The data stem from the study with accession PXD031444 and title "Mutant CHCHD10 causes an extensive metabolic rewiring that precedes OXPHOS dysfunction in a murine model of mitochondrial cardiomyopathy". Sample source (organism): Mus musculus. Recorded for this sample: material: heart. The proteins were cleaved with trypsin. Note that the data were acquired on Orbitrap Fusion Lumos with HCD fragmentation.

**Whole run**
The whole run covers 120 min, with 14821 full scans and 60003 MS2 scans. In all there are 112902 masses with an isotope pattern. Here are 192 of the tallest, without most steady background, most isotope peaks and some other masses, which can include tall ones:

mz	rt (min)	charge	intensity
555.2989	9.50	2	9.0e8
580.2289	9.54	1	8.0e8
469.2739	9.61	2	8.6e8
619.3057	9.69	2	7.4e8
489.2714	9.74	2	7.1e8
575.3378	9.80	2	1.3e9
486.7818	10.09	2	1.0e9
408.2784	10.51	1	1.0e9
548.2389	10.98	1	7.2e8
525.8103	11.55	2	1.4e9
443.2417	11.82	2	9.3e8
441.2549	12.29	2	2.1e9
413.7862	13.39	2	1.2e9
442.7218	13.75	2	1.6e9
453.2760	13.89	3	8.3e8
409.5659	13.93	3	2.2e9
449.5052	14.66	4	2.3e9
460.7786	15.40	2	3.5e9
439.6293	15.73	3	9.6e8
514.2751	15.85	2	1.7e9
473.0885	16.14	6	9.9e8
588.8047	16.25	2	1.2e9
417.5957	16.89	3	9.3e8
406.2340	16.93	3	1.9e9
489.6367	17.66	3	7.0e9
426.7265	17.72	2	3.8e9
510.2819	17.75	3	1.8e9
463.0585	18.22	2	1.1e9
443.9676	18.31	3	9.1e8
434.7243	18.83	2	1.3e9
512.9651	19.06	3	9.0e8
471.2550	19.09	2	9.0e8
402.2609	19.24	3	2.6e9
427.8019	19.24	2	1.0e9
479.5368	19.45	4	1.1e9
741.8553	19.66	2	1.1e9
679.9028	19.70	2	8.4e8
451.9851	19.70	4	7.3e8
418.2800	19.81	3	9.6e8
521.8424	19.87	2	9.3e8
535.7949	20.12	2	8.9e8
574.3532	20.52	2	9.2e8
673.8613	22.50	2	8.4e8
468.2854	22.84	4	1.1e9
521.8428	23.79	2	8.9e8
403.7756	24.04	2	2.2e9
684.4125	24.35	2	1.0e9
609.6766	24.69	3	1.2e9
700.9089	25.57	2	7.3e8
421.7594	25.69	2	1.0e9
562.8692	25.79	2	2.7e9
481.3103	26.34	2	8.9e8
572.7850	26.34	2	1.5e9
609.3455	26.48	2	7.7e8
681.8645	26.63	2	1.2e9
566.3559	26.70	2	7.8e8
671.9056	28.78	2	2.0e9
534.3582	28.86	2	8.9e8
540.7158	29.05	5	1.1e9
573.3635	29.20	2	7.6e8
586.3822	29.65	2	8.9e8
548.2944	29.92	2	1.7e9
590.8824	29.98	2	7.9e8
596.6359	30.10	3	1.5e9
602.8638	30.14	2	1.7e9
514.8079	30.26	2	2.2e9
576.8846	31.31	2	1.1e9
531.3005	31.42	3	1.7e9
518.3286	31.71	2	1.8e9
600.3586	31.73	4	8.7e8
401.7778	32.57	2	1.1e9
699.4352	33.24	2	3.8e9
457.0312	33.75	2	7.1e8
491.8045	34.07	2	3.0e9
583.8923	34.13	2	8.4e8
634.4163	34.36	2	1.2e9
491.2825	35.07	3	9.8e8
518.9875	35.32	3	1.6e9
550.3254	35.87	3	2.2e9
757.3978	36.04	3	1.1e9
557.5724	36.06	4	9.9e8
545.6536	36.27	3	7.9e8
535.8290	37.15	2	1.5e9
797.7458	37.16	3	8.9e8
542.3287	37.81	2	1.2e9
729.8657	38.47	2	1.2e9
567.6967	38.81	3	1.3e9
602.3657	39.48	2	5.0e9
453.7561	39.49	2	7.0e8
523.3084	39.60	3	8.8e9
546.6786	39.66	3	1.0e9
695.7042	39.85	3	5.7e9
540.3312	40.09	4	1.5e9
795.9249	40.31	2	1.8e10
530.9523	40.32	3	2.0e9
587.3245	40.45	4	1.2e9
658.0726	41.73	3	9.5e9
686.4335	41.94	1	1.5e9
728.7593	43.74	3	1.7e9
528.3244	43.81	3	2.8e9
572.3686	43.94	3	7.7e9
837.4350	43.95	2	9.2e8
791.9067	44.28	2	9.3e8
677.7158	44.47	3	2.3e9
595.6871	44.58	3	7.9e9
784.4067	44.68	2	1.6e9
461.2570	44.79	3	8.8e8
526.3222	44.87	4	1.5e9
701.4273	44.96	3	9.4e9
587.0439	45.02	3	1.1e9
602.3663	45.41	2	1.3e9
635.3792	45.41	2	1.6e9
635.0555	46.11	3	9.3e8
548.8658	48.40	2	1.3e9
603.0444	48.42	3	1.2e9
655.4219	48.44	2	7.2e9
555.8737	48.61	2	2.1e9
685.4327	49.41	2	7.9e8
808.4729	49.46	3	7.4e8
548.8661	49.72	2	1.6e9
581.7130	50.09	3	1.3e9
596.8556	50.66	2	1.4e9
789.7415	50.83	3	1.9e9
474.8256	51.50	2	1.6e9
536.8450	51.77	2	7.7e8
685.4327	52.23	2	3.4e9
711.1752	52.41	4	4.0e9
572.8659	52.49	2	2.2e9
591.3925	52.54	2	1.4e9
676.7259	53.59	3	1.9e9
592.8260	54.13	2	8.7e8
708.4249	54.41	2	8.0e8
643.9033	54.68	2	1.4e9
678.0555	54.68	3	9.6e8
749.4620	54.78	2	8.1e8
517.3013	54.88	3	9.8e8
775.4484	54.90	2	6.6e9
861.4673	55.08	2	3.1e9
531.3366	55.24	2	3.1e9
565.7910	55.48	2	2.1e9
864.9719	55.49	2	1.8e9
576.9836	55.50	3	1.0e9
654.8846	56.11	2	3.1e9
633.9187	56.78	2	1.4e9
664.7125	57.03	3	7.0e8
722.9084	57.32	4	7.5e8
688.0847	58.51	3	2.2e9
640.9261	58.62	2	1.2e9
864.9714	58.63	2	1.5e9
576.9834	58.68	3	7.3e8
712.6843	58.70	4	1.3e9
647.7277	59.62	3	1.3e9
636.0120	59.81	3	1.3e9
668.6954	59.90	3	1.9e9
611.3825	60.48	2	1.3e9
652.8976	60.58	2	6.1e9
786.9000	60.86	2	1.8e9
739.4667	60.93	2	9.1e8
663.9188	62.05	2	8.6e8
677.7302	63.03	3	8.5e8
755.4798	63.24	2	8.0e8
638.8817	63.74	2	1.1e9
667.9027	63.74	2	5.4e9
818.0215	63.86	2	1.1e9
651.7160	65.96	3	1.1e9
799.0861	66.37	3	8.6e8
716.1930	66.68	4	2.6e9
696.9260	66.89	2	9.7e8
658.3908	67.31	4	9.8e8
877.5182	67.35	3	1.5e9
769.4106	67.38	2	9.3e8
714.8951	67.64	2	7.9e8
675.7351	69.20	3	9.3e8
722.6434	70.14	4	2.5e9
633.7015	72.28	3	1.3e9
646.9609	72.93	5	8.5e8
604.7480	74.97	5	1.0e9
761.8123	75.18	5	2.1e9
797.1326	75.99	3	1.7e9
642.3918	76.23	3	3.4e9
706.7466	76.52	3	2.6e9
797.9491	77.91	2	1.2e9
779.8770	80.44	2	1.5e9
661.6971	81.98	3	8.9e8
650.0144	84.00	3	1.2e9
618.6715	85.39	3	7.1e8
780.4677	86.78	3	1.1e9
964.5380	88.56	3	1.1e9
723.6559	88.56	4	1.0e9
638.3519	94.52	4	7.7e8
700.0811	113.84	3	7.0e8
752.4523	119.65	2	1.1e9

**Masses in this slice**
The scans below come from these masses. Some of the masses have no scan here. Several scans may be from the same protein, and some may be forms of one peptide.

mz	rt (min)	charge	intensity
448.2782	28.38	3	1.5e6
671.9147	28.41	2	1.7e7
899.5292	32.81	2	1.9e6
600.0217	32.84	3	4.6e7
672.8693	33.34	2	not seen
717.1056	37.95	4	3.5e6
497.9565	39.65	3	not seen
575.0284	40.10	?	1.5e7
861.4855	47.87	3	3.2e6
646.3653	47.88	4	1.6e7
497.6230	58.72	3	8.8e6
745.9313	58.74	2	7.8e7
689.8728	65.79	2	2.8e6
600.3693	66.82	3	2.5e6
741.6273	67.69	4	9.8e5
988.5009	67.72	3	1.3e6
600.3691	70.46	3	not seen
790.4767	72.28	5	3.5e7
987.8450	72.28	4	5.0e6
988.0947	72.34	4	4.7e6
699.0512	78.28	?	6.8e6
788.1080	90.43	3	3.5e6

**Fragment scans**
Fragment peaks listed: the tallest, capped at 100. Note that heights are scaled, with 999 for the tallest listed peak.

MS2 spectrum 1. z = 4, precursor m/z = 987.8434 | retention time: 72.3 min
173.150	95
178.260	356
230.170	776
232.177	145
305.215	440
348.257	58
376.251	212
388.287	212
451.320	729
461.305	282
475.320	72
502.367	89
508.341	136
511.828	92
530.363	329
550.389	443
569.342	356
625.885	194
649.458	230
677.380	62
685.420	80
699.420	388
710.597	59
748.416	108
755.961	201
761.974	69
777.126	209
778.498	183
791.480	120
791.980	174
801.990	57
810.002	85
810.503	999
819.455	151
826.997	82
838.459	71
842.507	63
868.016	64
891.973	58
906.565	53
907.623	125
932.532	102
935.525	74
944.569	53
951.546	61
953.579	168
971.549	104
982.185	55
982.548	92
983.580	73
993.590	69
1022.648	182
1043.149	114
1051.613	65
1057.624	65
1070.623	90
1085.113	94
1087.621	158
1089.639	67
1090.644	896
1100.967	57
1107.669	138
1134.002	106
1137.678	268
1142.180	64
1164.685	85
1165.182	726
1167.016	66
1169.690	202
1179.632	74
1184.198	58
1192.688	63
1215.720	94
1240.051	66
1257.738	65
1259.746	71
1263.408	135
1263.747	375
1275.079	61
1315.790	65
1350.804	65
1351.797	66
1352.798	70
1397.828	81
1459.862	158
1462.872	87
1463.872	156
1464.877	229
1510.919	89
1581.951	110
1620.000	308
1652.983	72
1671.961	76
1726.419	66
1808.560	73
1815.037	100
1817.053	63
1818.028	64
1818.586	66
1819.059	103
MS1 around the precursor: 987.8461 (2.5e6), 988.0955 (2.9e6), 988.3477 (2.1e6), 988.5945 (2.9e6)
Proposed peptide: [TMTpro]-GLK[TMTpro]DDLFLAAK[TMTpro]EDPK[TMTpro]PSQEVVK[TMTpro]
Match confidence: very strong, 99%
Source protein: Histone-lysine N-methyltransferase Smyd1 (Smyd1, P97443)
Annotated peaks: y1 +K[TMTpro] = 451.320; y2 +V = 550.389; y3 +V = 649.458; y4 +E = 778.498; y5 +Q = 906.565; y6 +S = 993.590; y7 +P = 1090.644; y8++ +K[TMTpro] = 761.974; y9 +P = 1620.000; y9++ = 810.503; y10++ +D = 868.016; y11++ +E = 932.532; y13++ +AK[TMTpro] = 1184.198; b2 +[TMTpro]-GL = 475.320; b3 +K[TMTpro] = 907.623; b4 +D = 1022.648; b4++ = 511.828; b5 +D = 1137.678; b5++ = 569.342; b6++ +L = 625.885; b7 +F = 1397.828; b7++ = 699.420; b8 +L = 1510.919; b8++ = 755.961; b9 +A = 1581.951; b9++ = 791.480; b10 +A = 1652.983; b10++ = 826.997; b11++ +K[TMTpro] = 1043.149; b12++ +E = 1107.669; b13++ +D = 1165.182; b13+++ = 777.126; b15+++ +PK[TMTpro] = 953.579; b18+++ +PSQ = 1057.624; y9-NH3++ = 801.990; precursor-NH3++++ = 983.580; internal PK[TMTpro]-CO = 502.367; internal PK[TMTpro] = 530.363; internal K[TMTpro]ED = 677.380; internal AK[TMTpro]ED = 748.416; internal PK[TMTpro]PSQ = 842.507; internal PK[TMTpro]PSQE = 971.549; tag ion = 305.215; b9++ isotope = 791.980

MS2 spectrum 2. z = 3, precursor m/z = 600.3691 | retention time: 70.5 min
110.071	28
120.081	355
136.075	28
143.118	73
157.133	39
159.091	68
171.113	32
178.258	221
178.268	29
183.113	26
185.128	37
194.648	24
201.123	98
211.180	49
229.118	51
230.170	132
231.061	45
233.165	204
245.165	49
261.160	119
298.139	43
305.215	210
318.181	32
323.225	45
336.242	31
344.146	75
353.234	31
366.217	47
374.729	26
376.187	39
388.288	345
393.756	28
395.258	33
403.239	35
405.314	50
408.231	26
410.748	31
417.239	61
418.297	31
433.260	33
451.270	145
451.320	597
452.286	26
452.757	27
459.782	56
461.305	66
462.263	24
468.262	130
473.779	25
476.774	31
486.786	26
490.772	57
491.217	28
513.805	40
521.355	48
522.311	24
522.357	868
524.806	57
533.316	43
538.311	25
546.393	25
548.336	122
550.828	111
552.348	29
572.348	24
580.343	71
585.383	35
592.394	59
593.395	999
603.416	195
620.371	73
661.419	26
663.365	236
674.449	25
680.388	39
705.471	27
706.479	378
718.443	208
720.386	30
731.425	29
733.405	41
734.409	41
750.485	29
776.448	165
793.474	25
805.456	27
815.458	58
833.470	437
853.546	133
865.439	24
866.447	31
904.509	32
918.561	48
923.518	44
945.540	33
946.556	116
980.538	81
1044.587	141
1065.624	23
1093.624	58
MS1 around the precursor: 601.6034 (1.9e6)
Proposed peptide: GLK[TMTpro]DDLFLAAK[TMTpro]
Match confidence: very strong, 99%
Source protein: Histone-lysine N-methyltransferase Smyd1 (Smyd1, P97443)
Annotated peaks: y1 +K[TMTpro] = 451.320; y2 +A = 522.357; y3 +A = 593.395; y4 +L = 706.479; y5 +F = 853.546; b2 +GL = 171.113; b3 +K[TMTpro] = 603.416; b4 +D = 718.443; b5 +D = 833.470; b5++ = 417.239; b6 +L = 946.556; b6++ = 473.779; b7 +F = 1093.624; b5-H2O = 815.458; b5-H2O++ = 408.231; b7-H2O++ = 538.311; a2 = 143.118; a6 = 918.561; a7 = 1065.624; internal LA-CO = 157.133; internal LA = 185.128; internal DL-CO = 201.123; internal DL = 229.118; internal DD = 231.061; internal LF-CO = 233.165; internal LF = 261.160; internal DDL = 344.146; internal DLF = 376.187; internal DDLF = 491.217; internal LK[TMTpro] = 546.393; internal K[TMTpro]D = 548.336; internal LK[TMTpro]D = 661.419; internal K[TMTpro]DD = 663.365; internal LK[TMTpro]DD = 776.448; immonium F = 120.081; tag ion = 305.215

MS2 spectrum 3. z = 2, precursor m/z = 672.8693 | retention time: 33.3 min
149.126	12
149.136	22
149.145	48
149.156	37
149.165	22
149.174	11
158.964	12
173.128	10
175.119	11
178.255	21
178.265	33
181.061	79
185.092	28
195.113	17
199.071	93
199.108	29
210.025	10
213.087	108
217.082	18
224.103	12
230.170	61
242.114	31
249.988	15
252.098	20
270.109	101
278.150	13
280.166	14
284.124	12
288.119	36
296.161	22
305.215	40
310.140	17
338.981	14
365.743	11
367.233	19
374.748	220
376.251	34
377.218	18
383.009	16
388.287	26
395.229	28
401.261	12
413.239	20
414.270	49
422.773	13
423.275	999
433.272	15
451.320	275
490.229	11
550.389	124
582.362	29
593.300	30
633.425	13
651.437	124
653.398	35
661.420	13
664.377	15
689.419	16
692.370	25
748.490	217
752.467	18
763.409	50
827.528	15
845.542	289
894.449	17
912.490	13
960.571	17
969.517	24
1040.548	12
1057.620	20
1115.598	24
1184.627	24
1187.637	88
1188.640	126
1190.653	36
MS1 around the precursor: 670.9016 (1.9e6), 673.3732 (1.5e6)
Proposed peptide: [Acetyl]-SSAPDPPTVK[TMTpro]
Match confidence: very strong, 99%
Source protein: Small integral membrane protein 8 (Smim8, Q9CQQ0)
Annotated peaks: y1 +K[TMTpro] = 451.320; y2 +V = 550.389; y3 +T = 651.437; y4 +P = 748.490; y5 +P = 845.542; y5++ = 423.275; y6 +D = 960.571; y7 +P = 1057.620; b2 +[Acetyl]-SS = 217.082; b3 +A = 288.119; y3-H2O = 633.425; y5-H2O = 827.528; y5-H2O++ = 414.270; b2-H2O = 199.071; b3-H2O = 270.109; internal PD-CO = 185.092; internal PP = 195.113; internal PT = 199.108; internal PD = 213.087; internal PPT-H2O = 278.150; internal APD = 284.124; internal PPT = 296.161; internal PDP = 310.140; internal PPTV = 395.229; tag ion = 305.215
Probable second peptide in the scan: [TMTpro]-AGC[Carbamidomethyl]VAMK[TMTpro] (2+, m/z 672.89): b2 = 433.272; y2 = 582.362; b3 = 593.300; y3 = 653.398; b4 = 692.370; y4 = 752.467; b5 = 763.409; b6 = 894.449; y6 = 969.517

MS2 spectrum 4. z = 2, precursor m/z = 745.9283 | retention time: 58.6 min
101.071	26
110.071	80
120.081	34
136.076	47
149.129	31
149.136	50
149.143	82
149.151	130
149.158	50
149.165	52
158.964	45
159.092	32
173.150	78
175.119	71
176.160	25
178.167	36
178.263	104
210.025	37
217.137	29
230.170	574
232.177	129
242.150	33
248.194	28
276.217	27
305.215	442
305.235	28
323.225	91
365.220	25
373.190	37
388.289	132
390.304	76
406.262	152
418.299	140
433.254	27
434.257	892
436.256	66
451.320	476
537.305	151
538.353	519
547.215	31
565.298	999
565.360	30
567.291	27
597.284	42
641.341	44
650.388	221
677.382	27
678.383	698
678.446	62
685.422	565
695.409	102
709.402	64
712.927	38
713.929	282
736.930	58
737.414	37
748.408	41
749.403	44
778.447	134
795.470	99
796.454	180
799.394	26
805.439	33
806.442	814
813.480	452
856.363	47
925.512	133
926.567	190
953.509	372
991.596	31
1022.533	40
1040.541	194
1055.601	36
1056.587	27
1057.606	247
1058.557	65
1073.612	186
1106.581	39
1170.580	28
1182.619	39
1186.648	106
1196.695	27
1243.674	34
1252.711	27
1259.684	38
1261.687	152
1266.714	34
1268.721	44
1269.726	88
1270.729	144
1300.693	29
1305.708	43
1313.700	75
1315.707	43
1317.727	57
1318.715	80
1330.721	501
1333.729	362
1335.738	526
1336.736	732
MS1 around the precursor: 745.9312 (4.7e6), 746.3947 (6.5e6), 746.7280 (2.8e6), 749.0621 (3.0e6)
Proposed peptide: [TMTpro]-EMIQFSK[TMTpro]
Match confidence: very strong, 99%
Source protein: Histone-lysine N-methyltransferase Smyd1 (Smyd1, P97443)
Annotated peaks: y1 +K[TMTpro] = 451.320; y2 +S = 538.353; y3 +F = 685.422; y4 +Q = 813.480; y5 +I = 926.567; y6 +M = 1057.606; b1 +[TMTpro]-E = 434.257; b2 +M = 565.298; b3 +I = 678.383; b4 +Q = 806.442; b5 +F = 953.509; b6 +S = 1040.541; y4-H2O = 795.470; y4-NH3 = 796.454; b6-H2O = 1022.533; a1 = 406.262; a2 = 537.305; a3 = 650.388; a4 = 778.447; a5 = 925.512; precursor-H2O++ = 736.930; precursor-NH3++ = 737.414; internal IQ = 242.150; internal MIQ = 373.190; immonium Q = 101.071; immonium F = 120.081; tag ion = 305.215

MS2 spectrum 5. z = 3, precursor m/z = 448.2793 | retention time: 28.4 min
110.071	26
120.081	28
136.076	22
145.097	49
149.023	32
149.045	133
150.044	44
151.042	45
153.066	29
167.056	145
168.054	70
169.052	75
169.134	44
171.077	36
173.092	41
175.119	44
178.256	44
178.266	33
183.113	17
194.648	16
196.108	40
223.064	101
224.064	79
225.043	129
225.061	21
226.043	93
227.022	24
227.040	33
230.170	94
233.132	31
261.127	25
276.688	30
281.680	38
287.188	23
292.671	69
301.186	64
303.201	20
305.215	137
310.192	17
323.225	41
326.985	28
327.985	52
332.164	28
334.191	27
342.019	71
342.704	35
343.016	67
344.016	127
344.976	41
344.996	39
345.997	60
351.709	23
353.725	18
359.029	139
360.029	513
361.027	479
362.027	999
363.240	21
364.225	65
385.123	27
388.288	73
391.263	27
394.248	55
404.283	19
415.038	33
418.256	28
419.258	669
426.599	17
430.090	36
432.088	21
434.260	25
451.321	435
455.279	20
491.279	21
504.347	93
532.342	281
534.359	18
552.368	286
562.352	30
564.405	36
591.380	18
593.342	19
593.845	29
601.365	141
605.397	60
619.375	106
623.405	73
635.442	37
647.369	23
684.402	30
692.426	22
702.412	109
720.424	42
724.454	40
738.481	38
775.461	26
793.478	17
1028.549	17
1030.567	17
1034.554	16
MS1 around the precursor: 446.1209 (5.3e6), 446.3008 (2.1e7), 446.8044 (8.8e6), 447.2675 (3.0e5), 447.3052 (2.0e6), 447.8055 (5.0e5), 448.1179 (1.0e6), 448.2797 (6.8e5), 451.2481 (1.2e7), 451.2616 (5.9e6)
Proposed peptide: [TMTpro]-NLSTATK[TMTpro]
Match confidence: very strong, 99%
Source protein: Prefoldin subunit 3 (Vbp1, P61759)
Annotated peaks: y1 +K[TMTpro] = 451.321; y2 +T = 552.368; y2++ = 276.688; y3 +A = 623.405; y4 +T = 724.454; b1 +[TMTpro]-N = 419.258; b2 +L = 532.342; b3 +S = 619.375; b4 +T = 720.424; y2-H2O = 534.359; y3-H2O = 605.397; y3-H2O++ = 303.201; y4-H2O++ = 353.725; y5-H2O = 793.478; b3-H2O = 601.365; b4-H2O = 702.412; a1 = 391.263; a2 = 504.347; a3 = 591.380; a4 = 692.426; tag ion = 305.215

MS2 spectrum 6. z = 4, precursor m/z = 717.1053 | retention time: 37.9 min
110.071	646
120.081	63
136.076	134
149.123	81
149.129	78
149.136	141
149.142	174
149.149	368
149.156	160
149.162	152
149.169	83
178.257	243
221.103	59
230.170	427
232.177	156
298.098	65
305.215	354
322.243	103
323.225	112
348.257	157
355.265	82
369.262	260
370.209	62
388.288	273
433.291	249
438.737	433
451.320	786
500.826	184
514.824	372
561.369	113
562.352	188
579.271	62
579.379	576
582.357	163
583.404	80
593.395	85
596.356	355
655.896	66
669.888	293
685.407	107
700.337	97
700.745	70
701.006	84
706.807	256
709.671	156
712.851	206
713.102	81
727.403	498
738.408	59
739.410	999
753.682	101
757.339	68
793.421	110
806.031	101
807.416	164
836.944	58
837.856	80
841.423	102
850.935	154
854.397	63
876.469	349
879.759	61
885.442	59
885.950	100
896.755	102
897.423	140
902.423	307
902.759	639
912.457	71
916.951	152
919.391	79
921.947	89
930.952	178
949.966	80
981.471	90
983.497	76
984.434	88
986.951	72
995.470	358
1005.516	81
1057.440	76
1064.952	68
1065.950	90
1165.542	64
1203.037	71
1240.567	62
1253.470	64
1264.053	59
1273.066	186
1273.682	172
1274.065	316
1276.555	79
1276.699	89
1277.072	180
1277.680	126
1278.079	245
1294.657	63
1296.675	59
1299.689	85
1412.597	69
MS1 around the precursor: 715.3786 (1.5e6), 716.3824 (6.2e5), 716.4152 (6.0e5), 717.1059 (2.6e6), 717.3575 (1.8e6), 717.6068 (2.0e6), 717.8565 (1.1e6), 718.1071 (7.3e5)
Proposed peptide: [TMTpro]-K[TMTpro]QYYFDC[Carbamidomethyl]SC[Carbamidomethyl]EHC[Carbamidomethyl]QK[TMTpro]
Match confidence: very strong, 99%
Source protein: Histone-lysine N-methyltransferase Smyd1 (Smyd1, P97443)
Annotated peaks: y1 +K[TMTpro] = 451.320; y2 +Q = 579.379; y3 +C[Carbamidomethyl] = 739.410; y3++ = 370.209; y4 +H = 876.469; y4++ = 438.737; y5 +E = 1005.516; y6 +C[Carbamidomethyl] = 1165.542; y8 +C[Carbamidomethyl]S = 1412.597; y8++ = 706.807; y10++ +FD = 837.856; y11++ +Y = 919.391; y13++ +QY = 1064.952; b1++ +[TMTpro]-K[TMTpro] = 369.262; b2++ +Q = 433.291; b3++ +Y = 514.824; b4++ +Y = 596.356; b5++ +F = 669.888; b6++ +D = 727.403; b7++ +C[Carbamidomethyl] = 807.416; b8++ +S = 850.935; b9++ +C[Carbamidomethyl] = 930.952; b10++ +E = 995.470; b11+++ +H = 709.671; y2-H2O = 561.369; y2-NH3 = 562.352; b9-H2O++ = 921.947; b10-NH3++ = 986.951; precursor-NH3++++ = 712.851; internal HC[Carbamidomethyl] = 298.098; immonium H = 110.071; immonium F = 120.081; immonium Y = 136.076; tag ion = 305.215; precursor-NH3++++ isotope = 713.102

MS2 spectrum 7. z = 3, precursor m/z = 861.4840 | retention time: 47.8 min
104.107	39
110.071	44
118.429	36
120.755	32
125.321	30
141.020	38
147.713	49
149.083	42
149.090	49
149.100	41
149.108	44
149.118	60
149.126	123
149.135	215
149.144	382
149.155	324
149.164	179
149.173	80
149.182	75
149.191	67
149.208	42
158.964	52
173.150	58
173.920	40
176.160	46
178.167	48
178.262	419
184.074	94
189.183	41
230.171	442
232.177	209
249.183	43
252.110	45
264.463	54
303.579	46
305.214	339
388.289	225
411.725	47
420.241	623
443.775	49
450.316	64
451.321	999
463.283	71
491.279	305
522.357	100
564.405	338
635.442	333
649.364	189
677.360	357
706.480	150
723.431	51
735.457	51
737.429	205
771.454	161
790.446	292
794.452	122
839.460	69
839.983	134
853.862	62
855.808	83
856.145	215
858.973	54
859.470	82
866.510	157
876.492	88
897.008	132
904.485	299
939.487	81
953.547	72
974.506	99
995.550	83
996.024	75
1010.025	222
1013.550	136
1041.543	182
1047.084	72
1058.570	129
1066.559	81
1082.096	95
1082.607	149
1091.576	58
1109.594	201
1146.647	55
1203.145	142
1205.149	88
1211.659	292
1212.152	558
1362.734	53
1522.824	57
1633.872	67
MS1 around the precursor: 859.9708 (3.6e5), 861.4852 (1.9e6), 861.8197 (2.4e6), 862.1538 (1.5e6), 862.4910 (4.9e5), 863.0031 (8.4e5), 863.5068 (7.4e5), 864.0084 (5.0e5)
Proposed peptide: [TMTpro]-DAWLNHK[TMTpro]NEC[Carbamidomethyl]AAIK[TMTpro]
Match confidence: very strong, 99%
Source protein: Histone-lysine N-methyltransferase Smyd1 (Smyd1, P97443)
Annotated peaks: y1 +K[TMTpro] = 451.321; y2 +I = 564.405; y3 +A = 635.442; y4 +A = 706.480; y5 +C[Carbamidomethyl] = 866.510; y6 +E = 995.550; y7 +N = 1109.594; y8++ +K[TMTpro] = 771.454; y9++ +H = 839.983; y10++ +N = 897.008; y11++ +L = 953.547; y13++ +AW = 1082.096; b1 +[TMTpro]-D = 420.241; b2 +A = 491.279; b3 +W = 677.360; b4 +L = 790.446; b5 +N = 904.485; b6 +H = 1041.543; b7++ +K[TMTpro] = 737.429; b8++ +N = 794.452; b9++ +E = 858.973; b11++ +C[Carbamidomethyl]A = 974.506; b12++ +A = 1010.025; b13++ +I = 1066.559; y7-H2O = 1091.576; a2 = 463.283; a3 = 649.364; a5 = 876.492; a6 = 1013.550; precursor-NH3+++ = 855.808; internal NH = 252.110; immonium H = 110.071; tag ion = 305.214; precursor-NH3+++ isotope = 856.145; b9++ isotope = 859.470; y13++ isotope = 1082.607

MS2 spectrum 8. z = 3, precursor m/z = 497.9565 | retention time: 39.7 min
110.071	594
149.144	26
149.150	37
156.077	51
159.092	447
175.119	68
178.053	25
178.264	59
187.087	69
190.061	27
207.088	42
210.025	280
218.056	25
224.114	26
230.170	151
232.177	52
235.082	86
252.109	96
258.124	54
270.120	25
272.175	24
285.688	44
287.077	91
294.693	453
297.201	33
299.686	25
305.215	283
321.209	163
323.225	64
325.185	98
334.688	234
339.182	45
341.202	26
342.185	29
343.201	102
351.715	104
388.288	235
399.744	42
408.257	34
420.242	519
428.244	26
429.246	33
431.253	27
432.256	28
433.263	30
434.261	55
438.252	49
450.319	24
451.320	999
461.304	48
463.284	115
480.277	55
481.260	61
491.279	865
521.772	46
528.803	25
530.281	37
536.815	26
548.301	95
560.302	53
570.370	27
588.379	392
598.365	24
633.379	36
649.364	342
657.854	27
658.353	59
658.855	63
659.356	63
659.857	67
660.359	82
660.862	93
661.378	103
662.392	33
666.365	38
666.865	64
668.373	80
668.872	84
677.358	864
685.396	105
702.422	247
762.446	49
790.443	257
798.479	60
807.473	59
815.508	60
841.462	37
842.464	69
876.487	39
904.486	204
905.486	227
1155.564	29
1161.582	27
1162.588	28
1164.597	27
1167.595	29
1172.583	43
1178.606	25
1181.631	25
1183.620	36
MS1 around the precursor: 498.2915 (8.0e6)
Against scan 7, this peptide measures about 1090.58 Da lighter. Recurring here: that scan's b1, b2, b3, b4, b5 and y1. Moved by the same mass, divided by the ion's charge: that scan's y9++ to 294.693 (y2++ here), y10++ to 351.715 (y3++ here), y11++ to 408.257 (y4++ here), y13++ to 536.815 (y6++ here).
Proposed peptide: [TMTpro]-DAWLNHK[TMTpro]
Match confidence: very strong, 99%
Source protein: Histone-lysine N-methyltransferase Smyd1 (Smyd1, P97443)
Annotated peaks: y1 +K[TMTpro] = 451.320; y2 +H = 588.379; y2++ = 294.693; y3 +N = 702.422; y3++ = 351.715; y4 +L = 815.508; y4++ = 408.257; y6++ +AW = 536.815; b1 +[TMTpro]-D = 420.242; b2 +A = 491.279; b3 +W = 677.358; b4 +L = 790.443; b5 +N = 904.486; y2-H2O = 570.370; y3-NH3 = 685.396; y3-NH3++ = 343.201; y4-NH3 = 798.479; y4-NH3++ = 399.744; a2 = 463.284; a3 = 649.364; a4 = 762.446; a5 = 876.487; internal NH-CO = 224.114; internal NH = 252.109; internal AW = 258.124; immonium H = 110.071; immonium W = 159.092; tag ion = 305.215; b5 isotope = 905.486

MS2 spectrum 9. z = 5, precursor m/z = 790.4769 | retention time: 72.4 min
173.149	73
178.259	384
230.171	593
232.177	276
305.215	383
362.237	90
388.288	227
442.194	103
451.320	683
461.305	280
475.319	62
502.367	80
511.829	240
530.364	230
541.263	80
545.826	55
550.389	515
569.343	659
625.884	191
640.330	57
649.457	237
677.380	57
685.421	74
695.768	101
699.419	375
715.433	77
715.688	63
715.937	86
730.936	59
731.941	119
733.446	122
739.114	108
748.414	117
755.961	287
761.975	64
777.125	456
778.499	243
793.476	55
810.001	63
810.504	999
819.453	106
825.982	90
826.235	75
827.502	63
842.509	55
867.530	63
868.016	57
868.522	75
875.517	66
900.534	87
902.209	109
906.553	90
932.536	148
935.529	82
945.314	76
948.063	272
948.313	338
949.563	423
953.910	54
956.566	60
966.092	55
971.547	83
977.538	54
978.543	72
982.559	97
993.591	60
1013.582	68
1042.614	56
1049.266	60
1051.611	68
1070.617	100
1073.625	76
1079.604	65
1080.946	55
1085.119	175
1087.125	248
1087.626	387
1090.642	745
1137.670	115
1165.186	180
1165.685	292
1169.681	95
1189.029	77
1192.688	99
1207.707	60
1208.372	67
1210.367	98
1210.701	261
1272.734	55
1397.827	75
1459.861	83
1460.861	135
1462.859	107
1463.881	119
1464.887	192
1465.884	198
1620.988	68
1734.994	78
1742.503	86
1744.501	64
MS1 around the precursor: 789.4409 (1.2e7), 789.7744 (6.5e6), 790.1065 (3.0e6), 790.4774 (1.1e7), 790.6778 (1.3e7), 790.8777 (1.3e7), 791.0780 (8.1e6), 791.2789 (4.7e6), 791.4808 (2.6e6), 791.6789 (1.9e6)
Same neutral mass as scan 1, in a different charge state and at about the same time. Shared peaks include that scan's y4, y5, y6, y7, y8++, y9++, y10++ and y11++.
Proposed peptide: [TMTpro]-GLK[TMTpro]DDLFLAAK[TMTpro]EDPK[TMTpro]PSQEVVK[TMTpro]
Match confidence: very strong, 99%
Source protein: Histone-lysine N-methyltransferase Smyd1 (Smyd1, P97443)
Annotated peaks: y1 +K[TMTpro] = 451.320; y2 +V = 550.389; y3 +V = 649.457; y4 +E = 778.499; y5 +Q = 906.553; y6 +S = 993.591; y7 +P = 1090.642; y7++ = 545.826; y8++ +K[TMTpro] = 761.975; y9++ +P = 810.504; y10++ +D = 868.016; y11++ +E = 932.536; b1 +[TMTpro]-G = 362.237; b2 +L = 475.319; b4++ +K[TMTpro]D = 511.829; b5 +D = 1137.670; b5++ = 569.343; b6++ +L = 625.884; b7 +F = 1397.827; b7++ = 699.419; b8++ +L = 755.961; b11+++ +AAK[TMTpro] = 695.768; b13++ +ED = 1165.186; b13+++ = 777.125; y7-NH3 = 1073.625; internal PSQE = 442.194; internal PK[TMTpro]-CO = 502.367; internal PK[TMTpro] = 530.364; internal PSQEV = 541.263; internal PSQEVV = 640.330; internal K[TMTpro]ED = 677.380; internal AK[TMTpro]ED = 748.414; internal PK[TMTpro]PSQ = 842.509; internal PK[TMTpro]PSQE = 971.547; tag ion = 305.215; y10++ isotope = 868.522; b13++ isotope = 1165.685

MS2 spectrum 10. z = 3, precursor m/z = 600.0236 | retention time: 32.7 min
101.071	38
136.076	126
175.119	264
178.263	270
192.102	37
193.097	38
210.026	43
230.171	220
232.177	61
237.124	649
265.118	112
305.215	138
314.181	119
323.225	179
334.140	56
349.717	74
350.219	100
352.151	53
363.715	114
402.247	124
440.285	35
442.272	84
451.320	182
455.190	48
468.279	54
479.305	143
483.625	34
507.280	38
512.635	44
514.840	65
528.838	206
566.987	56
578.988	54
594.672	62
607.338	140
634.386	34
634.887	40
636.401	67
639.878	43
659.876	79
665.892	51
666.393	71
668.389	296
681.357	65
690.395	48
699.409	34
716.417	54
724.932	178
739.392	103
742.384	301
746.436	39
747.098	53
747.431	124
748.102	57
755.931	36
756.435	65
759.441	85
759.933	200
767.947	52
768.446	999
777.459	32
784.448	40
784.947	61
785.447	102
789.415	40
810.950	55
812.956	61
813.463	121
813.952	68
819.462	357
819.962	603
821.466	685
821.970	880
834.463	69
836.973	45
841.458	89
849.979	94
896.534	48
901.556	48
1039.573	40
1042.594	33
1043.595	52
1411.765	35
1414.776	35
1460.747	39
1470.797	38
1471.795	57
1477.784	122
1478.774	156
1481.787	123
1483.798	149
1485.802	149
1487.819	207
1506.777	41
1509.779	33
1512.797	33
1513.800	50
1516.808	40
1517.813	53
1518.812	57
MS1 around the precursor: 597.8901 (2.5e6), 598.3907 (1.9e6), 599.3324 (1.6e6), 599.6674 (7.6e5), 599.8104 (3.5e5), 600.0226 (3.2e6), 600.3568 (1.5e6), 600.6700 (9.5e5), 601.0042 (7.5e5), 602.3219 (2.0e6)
Proposed peptide: [TMTpro]-YGK[TMTpro]VPNENIR
Match confidence: strong, 90%
Source protein: Histone-lysine N-methyltransferase Smyd1 (Smyd1, P97443)
Annotated peaks: y1 +R = 175.119; y3 +NI = 402.247; y6 +PNE = 742.384; y7 +V = 841.458; y9++ +GK[TMTpro] = 665.892; b1 +[TMTpro]-Y = 468.279; b3++ +GK[TMTpro] = 479.305; b4++ +V = 528.838; b6++ +PN = 634.386; b8++ +EN = 755.931; b7-NH3++ = 690.395; a1 = 440.285; immonium Y = 136.076; tag ion = 305.215; b6++ isotope = 634.887; y9++ isotope = 666.393; b8++ isotope = 756.435

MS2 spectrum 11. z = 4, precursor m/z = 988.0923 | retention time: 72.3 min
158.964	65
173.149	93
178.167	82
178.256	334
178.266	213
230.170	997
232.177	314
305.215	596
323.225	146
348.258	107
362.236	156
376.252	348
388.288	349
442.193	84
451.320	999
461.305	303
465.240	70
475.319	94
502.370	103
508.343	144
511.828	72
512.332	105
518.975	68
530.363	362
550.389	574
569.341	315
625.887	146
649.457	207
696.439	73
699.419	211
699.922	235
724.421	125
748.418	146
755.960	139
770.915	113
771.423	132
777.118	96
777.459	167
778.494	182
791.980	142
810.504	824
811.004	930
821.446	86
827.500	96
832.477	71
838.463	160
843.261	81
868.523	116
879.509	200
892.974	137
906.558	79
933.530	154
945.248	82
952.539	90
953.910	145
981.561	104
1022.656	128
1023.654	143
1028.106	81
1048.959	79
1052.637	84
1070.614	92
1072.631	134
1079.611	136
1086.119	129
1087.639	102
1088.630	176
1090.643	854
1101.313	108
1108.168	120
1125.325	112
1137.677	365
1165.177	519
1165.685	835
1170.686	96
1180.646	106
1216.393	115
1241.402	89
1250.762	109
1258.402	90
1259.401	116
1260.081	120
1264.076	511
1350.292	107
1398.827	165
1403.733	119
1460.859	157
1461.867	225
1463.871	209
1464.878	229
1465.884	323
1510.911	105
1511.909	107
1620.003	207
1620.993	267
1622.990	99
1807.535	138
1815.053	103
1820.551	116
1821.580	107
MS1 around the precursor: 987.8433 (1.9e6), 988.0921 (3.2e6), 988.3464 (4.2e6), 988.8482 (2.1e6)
Proposed peptide: [TMTpro]-GLK[TMTpro]DDLFLAAK[TMTpro]EDPK[TMTpro]PSQEVVK[TMTpro] with an M+1 precursor
Match confidence: very strong, 99%
Source protein: Histone-lysine N-methyltransferase Smyd1 (Smyd1, P97443)
Annotated peaks: y1 +K[TMTpro] = 451.320; y2 +V = 550.389; y3 +V = 649.457; y4 +E = 778.494; y5 +Q = 906.558; y7 +PS = 1090.643; y9 +PK[TMTpro] = 1620.003; y9++ = 810.504; y18++ = 1463.871; b1 +[TMTpro]-G = 362.236; b2 +L = 475.319; b4 +K[TMTpro]D = 1022.656; b4++ = 511.828; b5 +D = 1137.677; b5++ = 569.341; b6 +L = 1250.762; b6++ = 625.887; b7++ +F = 699.419; b8 +L = 1510.911; b8++ = 755.960; b13++ = 1165.177; b13+++ = 777.118; y7-H2O = 1072.631; internal PSQE = 442.193; internal AK[TMTpro]ED = 748.418; tag ion = 305.215; b4++ isotope = 512.332; b7++ isotope = 699.922; b13+++ isotope = 777.459; y9++ isotope = 811.004; b4 isotope = 1023.654; b13++ isotope = 1165.685; b8 isotope = 1511.909; y9 isotope = 1620.993

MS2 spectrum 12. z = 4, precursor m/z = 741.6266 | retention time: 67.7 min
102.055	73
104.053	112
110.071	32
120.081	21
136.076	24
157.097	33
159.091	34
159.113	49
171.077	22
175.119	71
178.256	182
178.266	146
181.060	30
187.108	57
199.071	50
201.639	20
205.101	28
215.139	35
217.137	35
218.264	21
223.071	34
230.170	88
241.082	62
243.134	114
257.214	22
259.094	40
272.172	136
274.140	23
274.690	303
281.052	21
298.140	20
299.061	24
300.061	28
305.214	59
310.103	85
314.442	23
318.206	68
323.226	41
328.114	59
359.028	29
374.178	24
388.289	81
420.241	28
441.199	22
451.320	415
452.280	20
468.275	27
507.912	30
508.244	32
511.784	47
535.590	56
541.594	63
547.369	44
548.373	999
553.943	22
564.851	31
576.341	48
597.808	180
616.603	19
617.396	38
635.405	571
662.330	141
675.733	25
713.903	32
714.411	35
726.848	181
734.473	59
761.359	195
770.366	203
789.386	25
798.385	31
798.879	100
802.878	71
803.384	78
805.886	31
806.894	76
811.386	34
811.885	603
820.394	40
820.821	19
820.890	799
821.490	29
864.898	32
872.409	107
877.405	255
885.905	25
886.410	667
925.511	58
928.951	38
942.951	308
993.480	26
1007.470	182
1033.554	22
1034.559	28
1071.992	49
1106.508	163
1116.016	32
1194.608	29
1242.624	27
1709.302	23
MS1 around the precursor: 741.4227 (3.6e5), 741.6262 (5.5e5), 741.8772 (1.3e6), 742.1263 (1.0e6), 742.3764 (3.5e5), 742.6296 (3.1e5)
Proposed peptide: [TMTpro]-DRFGLEGDEESTMLEESVSPK[TMTpro]
Match confidence: very strong, 99%
Source protein: Talin-2 (Tln2, Q71LX4)
Annotated peaks: y1 +K[TMTpro] = 451.320; y2 +P = 548.373; y2++ = 274.690; y3 +S = 635.405; y3++ = 318.206; y4 +V = 734.473; b1 +[TMTpro]-D = 420.241; b2 +R = 576.341; b6++ = 511.784; b8 +GD = 1194.608; b8++ = 597.808; b9++ +E = 662.330; b10++ +E = 726.848; b11++ +S = 770.366; b12++ +T = 820.890; b13++ +M = 886.410; b14++ +L = 942.951; b15++ +E = 1007.470; b16++ +E = 1071.992; y3-H2O = 617.396; b11-H2O++ = 761.359; b12-H2O++ = 811.885; b13-H2O++ = 877.405; b17-H2O++ = 1106.508; internal SV-CO = 159.113; internal SV = 187.108; internal LE-CO = 215.139; internal EE-H2O = 241.082; internal LE = 243.134; internal EE = 259.094; internal SVS = 274.140; immonium E = 102.055; immonium M = 104.053; immonium F = 120.081; tag ion = 305.214

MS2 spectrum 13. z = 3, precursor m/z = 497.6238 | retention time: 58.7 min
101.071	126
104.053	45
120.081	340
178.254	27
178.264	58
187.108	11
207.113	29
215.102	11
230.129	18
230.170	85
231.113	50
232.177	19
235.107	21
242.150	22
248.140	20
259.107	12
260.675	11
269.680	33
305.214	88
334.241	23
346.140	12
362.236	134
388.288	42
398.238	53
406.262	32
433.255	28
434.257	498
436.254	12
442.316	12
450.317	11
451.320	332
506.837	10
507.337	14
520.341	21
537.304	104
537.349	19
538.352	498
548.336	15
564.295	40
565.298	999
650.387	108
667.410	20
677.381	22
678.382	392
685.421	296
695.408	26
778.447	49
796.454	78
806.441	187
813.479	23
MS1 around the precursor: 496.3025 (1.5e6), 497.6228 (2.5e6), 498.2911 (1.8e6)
Same neutral mass as scan 4, at another charge and at about the same time. Recurring here: scan 4's b1, b2, b3, b4, y1, y2, y3 and y4.
Proposed peptide: [TMTpro]-EMIQFSK[TMTpro]
Match confidence: very strong, 99%
Source protein: Histone-lysine N-methyltransferase Smyd1 (Smyd1, P97443)
Annotated peaks: y1 +K[TMTpro] = 451.320; y2 +S = 538.352; y2++ = 269.680; y3 +F = 685.421; y4 +Q = 813.479; b1 +[TMTpro]-E = 434.257; b2 +M = 565.298; b3 +I = 678.382; b4 +Q = 806.441; y2-H2O = 520.341; y2-H2O++ = 260.675; y3-H2O = 667.410; y4-NH3 = 796.454; y4-H2O++ = 398.238; a1 = 406.262; a2 = 537.304; a3 = 650.387; a4 = 778.447; internal FS-CO = 207.113; internal FS = 235.107; internal IQ = 242.150; immonium Q = 101.071; immonium M = 104.053; immonium F = 120.081; tag ion = 305.214

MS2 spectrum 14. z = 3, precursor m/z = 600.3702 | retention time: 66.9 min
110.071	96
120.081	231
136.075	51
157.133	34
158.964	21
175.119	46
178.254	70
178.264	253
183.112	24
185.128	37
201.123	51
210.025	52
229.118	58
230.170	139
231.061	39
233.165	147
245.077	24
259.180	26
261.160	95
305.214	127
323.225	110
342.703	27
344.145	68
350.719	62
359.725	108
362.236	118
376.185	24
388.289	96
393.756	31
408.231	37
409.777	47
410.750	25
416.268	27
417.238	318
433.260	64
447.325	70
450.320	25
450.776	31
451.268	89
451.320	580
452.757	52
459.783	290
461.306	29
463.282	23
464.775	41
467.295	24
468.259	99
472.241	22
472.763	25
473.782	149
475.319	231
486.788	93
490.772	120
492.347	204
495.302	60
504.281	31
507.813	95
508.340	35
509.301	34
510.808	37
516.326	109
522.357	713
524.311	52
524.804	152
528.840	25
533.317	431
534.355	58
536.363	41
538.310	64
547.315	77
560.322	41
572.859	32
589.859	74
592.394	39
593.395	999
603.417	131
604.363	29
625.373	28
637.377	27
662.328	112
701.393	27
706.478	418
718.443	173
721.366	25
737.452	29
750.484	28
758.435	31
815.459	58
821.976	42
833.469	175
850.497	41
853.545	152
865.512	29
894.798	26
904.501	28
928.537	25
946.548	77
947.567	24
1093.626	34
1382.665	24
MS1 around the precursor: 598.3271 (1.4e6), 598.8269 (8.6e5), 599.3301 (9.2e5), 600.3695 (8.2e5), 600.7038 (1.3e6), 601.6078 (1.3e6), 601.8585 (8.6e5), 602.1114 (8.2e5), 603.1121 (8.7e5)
Same precursor as scan 2, but 4 min earlier. Shared peaks include that scan's b6, b6++, b7, y1, y2, y3, y4 and y5.
Proposed peptide: GLK[TMTpro]DDLFLAAK[TMTpro]
Match confidence: very strong, 99%
Source protein: Histone-lysine N-methyltransferase Smyd1 (Smyd1, P97443)
Annotated peaks: y1 +K[TMTpro] = 451.320; y2 +A = 522.357; y3 +A = 593.395; y4 +L = 706.478; y5 +F = 853.545; b3 +GLK[TMTpro] = 603.417; b4 +D = 718.443; b4++ = 359.725; b5 +D = 833.469; b5++ = 417.238; b6 +L = 946.548; b6++ = 473.782; b7 +F = 1093.626; b7++ = 547.315; b4-H2O++ = 350.719; b5-H2O = 815.459; b5-H2O++ = 408.231; b6-H2O = 928.537; b6-H2O++ = 464.775; b7-H2O++ = 538.310; internal LA-CO = 157.133; internal LA = 185.128; internal DL-CO = 201.123; internal DL = 229.118; internal DD = 231.061; internal LF-CO = 233.165; internal LF = 261.160; internal DDL = 344.145; internal DLF = 376.185; immonium F = 120.081; tag ion = 305.214

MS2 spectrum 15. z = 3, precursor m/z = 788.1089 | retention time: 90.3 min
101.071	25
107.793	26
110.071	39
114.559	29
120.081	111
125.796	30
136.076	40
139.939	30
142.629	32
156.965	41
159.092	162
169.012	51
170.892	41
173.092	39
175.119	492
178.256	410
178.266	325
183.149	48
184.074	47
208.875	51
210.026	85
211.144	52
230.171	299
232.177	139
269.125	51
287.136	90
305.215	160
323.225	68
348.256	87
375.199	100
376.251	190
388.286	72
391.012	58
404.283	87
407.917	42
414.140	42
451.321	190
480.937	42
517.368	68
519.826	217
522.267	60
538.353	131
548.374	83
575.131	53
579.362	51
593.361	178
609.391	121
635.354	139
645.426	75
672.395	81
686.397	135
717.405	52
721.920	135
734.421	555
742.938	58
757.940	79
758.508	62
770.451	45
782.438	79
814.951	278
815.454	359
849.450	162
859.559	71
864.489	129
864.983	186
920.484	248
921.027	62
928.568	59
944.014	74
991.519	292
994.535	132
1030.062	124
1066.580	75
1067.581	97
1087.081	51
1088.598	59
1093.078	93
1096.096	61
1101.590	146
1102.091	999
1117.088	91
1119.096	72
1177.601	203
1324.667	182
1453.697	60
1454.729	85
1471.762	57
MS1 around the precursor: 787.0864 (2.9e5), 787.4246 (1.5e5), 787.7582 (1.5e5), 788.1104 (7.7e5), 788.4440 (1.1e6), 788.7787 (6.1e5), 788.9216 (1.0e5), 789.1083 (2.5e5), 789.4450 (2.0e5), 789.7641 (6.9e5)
Proposed peptide: [TMTpro]-ATK[TMTpro]EFWAADVIFAER
Match confidence: very strong, 99%
Source protein: Histone-lysine N-methyltransferase Smyd1 (Smyd1, P97443)
Annotated peaks: y1 +R = 175.119; y3 +AE = 375.199; y4 +F = 522.267; y5 +I = 635.354; y6 +V = 734.421; y7 +D = 849.450; y8 +A = 920.484; y9 +A = 991.519; y10 +W = 1177.601; y11 +F = 1324.667; b1 +[TMTpro]-A = 376.251; b4++ +TK[TMTpro]E = 519.826; b5++ +F = 593.361; b6++ +W = 686.397; b7++ +A = 721.920; b9++ +AD = 814.951; b10++ +V = 864.489; b11++ +I = 921.027; y2-NH3 = 287.136; a1 = 348.256; precursor-NH3+++ = 782.438; immonium F = 120.081; immonium W = 159.092; tag ion = 305.215; b9++ isotope = 815.454; b10++ isotope = 864.983

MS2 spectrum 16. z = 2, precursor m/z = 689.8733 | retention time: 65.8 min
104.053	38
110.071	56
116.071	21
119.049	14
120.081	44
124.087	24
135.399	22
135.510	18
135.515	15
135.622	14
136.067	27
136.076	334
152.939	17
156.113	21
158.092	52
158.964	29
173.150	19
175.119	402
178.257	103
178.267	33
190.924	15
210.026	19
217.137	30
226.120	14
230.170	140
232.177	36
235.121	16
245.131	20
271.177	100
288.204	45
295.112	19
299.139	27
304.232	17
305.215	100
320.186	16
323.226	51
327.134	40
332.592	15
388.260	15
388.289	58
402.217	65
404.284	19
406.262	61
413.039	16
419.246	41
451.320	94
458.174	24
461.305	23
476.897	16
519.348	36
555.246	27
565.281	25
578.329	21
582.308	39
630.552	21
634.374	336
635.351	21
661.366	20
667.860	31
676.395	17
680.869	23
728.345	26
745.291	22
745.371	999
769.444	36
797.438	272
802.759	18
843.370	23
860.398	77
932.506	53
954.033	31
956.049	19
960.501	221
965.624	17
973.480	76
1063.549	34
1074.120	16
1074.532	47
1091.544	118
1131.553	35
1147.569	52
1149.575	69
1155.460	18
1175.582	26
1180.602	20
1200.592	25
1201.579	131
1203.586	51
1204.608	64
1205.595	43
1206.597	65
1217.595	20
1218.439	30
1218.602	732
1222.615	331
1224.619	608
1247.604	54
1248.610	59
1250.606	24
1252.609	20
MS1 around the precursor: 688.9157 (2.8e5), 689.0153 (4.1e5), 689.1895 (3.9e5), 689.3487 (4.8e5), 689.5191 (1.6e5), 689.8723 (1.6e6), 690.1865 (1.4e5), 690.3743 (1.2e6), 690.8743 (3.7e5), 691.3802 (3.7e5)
Proposed peptide: [TMTpro]-TLDYYMLR
Match confidence: very strong, 99%
Source protein: Talin-2 (Tln2, Q71LX4)
Annotated peaks: y1 +R = 175.119; y2 +L = 288.204; y3 +M = 419.246; y4 +Y = 582.308; y5 +Y = 745.371; y6 +D = 860.398; y7 +L = 973.480; b1 +[TMTpro]-T = 406.262; b2 +L = 519.348; b3 +D = 634.374; b4 +Y = 797.438; b5 +Y = 960.501; b6 +M = 1091.544; y1-NH3 = 158.092; y2-NH3 = 271.177; y3-NH3 = 402.217; y4-NH3 = 565.281; y5-NH3 = 728.345; y6-NH3 = 843.370; a4 = 769.444; a5 = 932.506; a6 = 1063.549; precursor-H2O++ = 680.869; internal ML-CO = 217.137; internal ML = 245.131; internal YM = 295.112; internal YY-CO = 299.139; internal YY = 327.134; internal YYM = 458.174; internal LDYY = 555.246; immonium M = 104.053; immonium Y = 136.076; tag ion = 305.215

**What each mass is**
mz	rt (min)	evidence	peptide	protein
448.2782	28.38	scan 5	[TMTpro]-NLSTATK[TMTpro]	Vbp1
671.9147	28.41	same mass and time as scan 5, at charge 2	[TMTpro]-NLSTATK[TMTpro]	Vbp1
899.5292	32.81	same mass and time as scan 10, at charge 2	[TMTpro]-YGK[TMTpro]VPNENIR	Smyd1
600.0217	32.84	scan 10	[TMTpro]-YGK[TMTpro]VPNENIR	Smyd1
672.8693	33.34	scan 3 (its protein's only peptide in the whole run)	[Acetyl]-SSAPDPPTVK[TMTpro]	Smim8 (rests on one peptide)
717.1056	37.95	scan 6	[TMTpro]-K[TMTpro]QYYFDC[Carbamidomethyl]SC[Carbamidomethyl]EHC[Carbamidomethyl]QK[TMTpro]	Smyd1
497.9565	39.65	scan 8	[TMTpro]-DAWLNHK[TMTpro]	Smyd1
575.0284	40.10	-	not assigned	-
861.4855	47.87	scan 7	[TMTpro]-DAWLNHK[TMTpro]NEC[Carbamidomethyl]AAIK[TMTpro]	Smyd1
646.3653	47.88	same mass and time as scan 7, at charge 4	[TMTpro]-DAWLNHK[TMTpro]NEC[Carbamidomethyl]AAIK[TMTpro]	Smyd1
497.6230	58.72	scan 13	[TMTpro]-EMIQFSK[TMTpro]	Smyd1
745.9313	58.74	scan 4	[TMTpro]-EMIQFSK[TMTpro]	Smyd1
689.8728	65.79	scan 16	[TMTpro]-TLDYYMLR	Tln2
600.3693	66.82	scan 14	GLK[TMTpro]DDLFLAAK[TMTpro]	Smyd1
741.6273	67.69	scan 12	[TMTpro]-DRFGLEGDEESTMLEESVSPK[TMTpro]	Tln2
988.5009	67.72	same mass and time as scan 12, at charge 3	[TMTpro]-DRFGLEGDEESTMLEESVSPK[TMTpro]	Tln2
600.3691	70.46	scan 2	GLK[TMTpro]DDLFLAAK[TMTpro]	Smyd1
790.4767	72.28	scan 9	[TMTpro]-GLK[TMTpro]DDLFLAAK[TMTpro]EDPK[TMTpro]PSQEVVK[TMTpro]	Smyd1
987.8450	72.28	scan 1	[TMTpro]-GLK[TMTpro]DDLFLAAK[TMTpro]EDPK[TMTpro]PSQEVVK[TMTpro]	Smyd1
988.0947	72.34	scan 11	[TMTpro]-GLK[TMTpro]DDLFLAAK[TMTpro]EDPK[TMTpro]PSQEVVK[TMTpro] with an M+1 precursor	Smyd1
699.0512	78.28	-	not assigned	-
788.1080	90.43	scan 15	[TMTpro]-ATK[TMTpro]EFWAADVIFAER	Smyd1

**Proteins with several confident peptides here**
- Scans 1, 2, 4, 6, 7, 8, 9, 10, 11, 13, 14 and 15: 8 peptides of Histone-lysine N-methyltransferase Smyd1 (Smyd1, P97443). These scans cover residues 23-37, 81-94, 96-105 and 268-310 of its 490 residues.
- Scans 12 and 16: 2 peptides of Talin-2 (Tln2, Q71LX4). These scans cover residues 69-76 and 410-430 of its 2375 residues.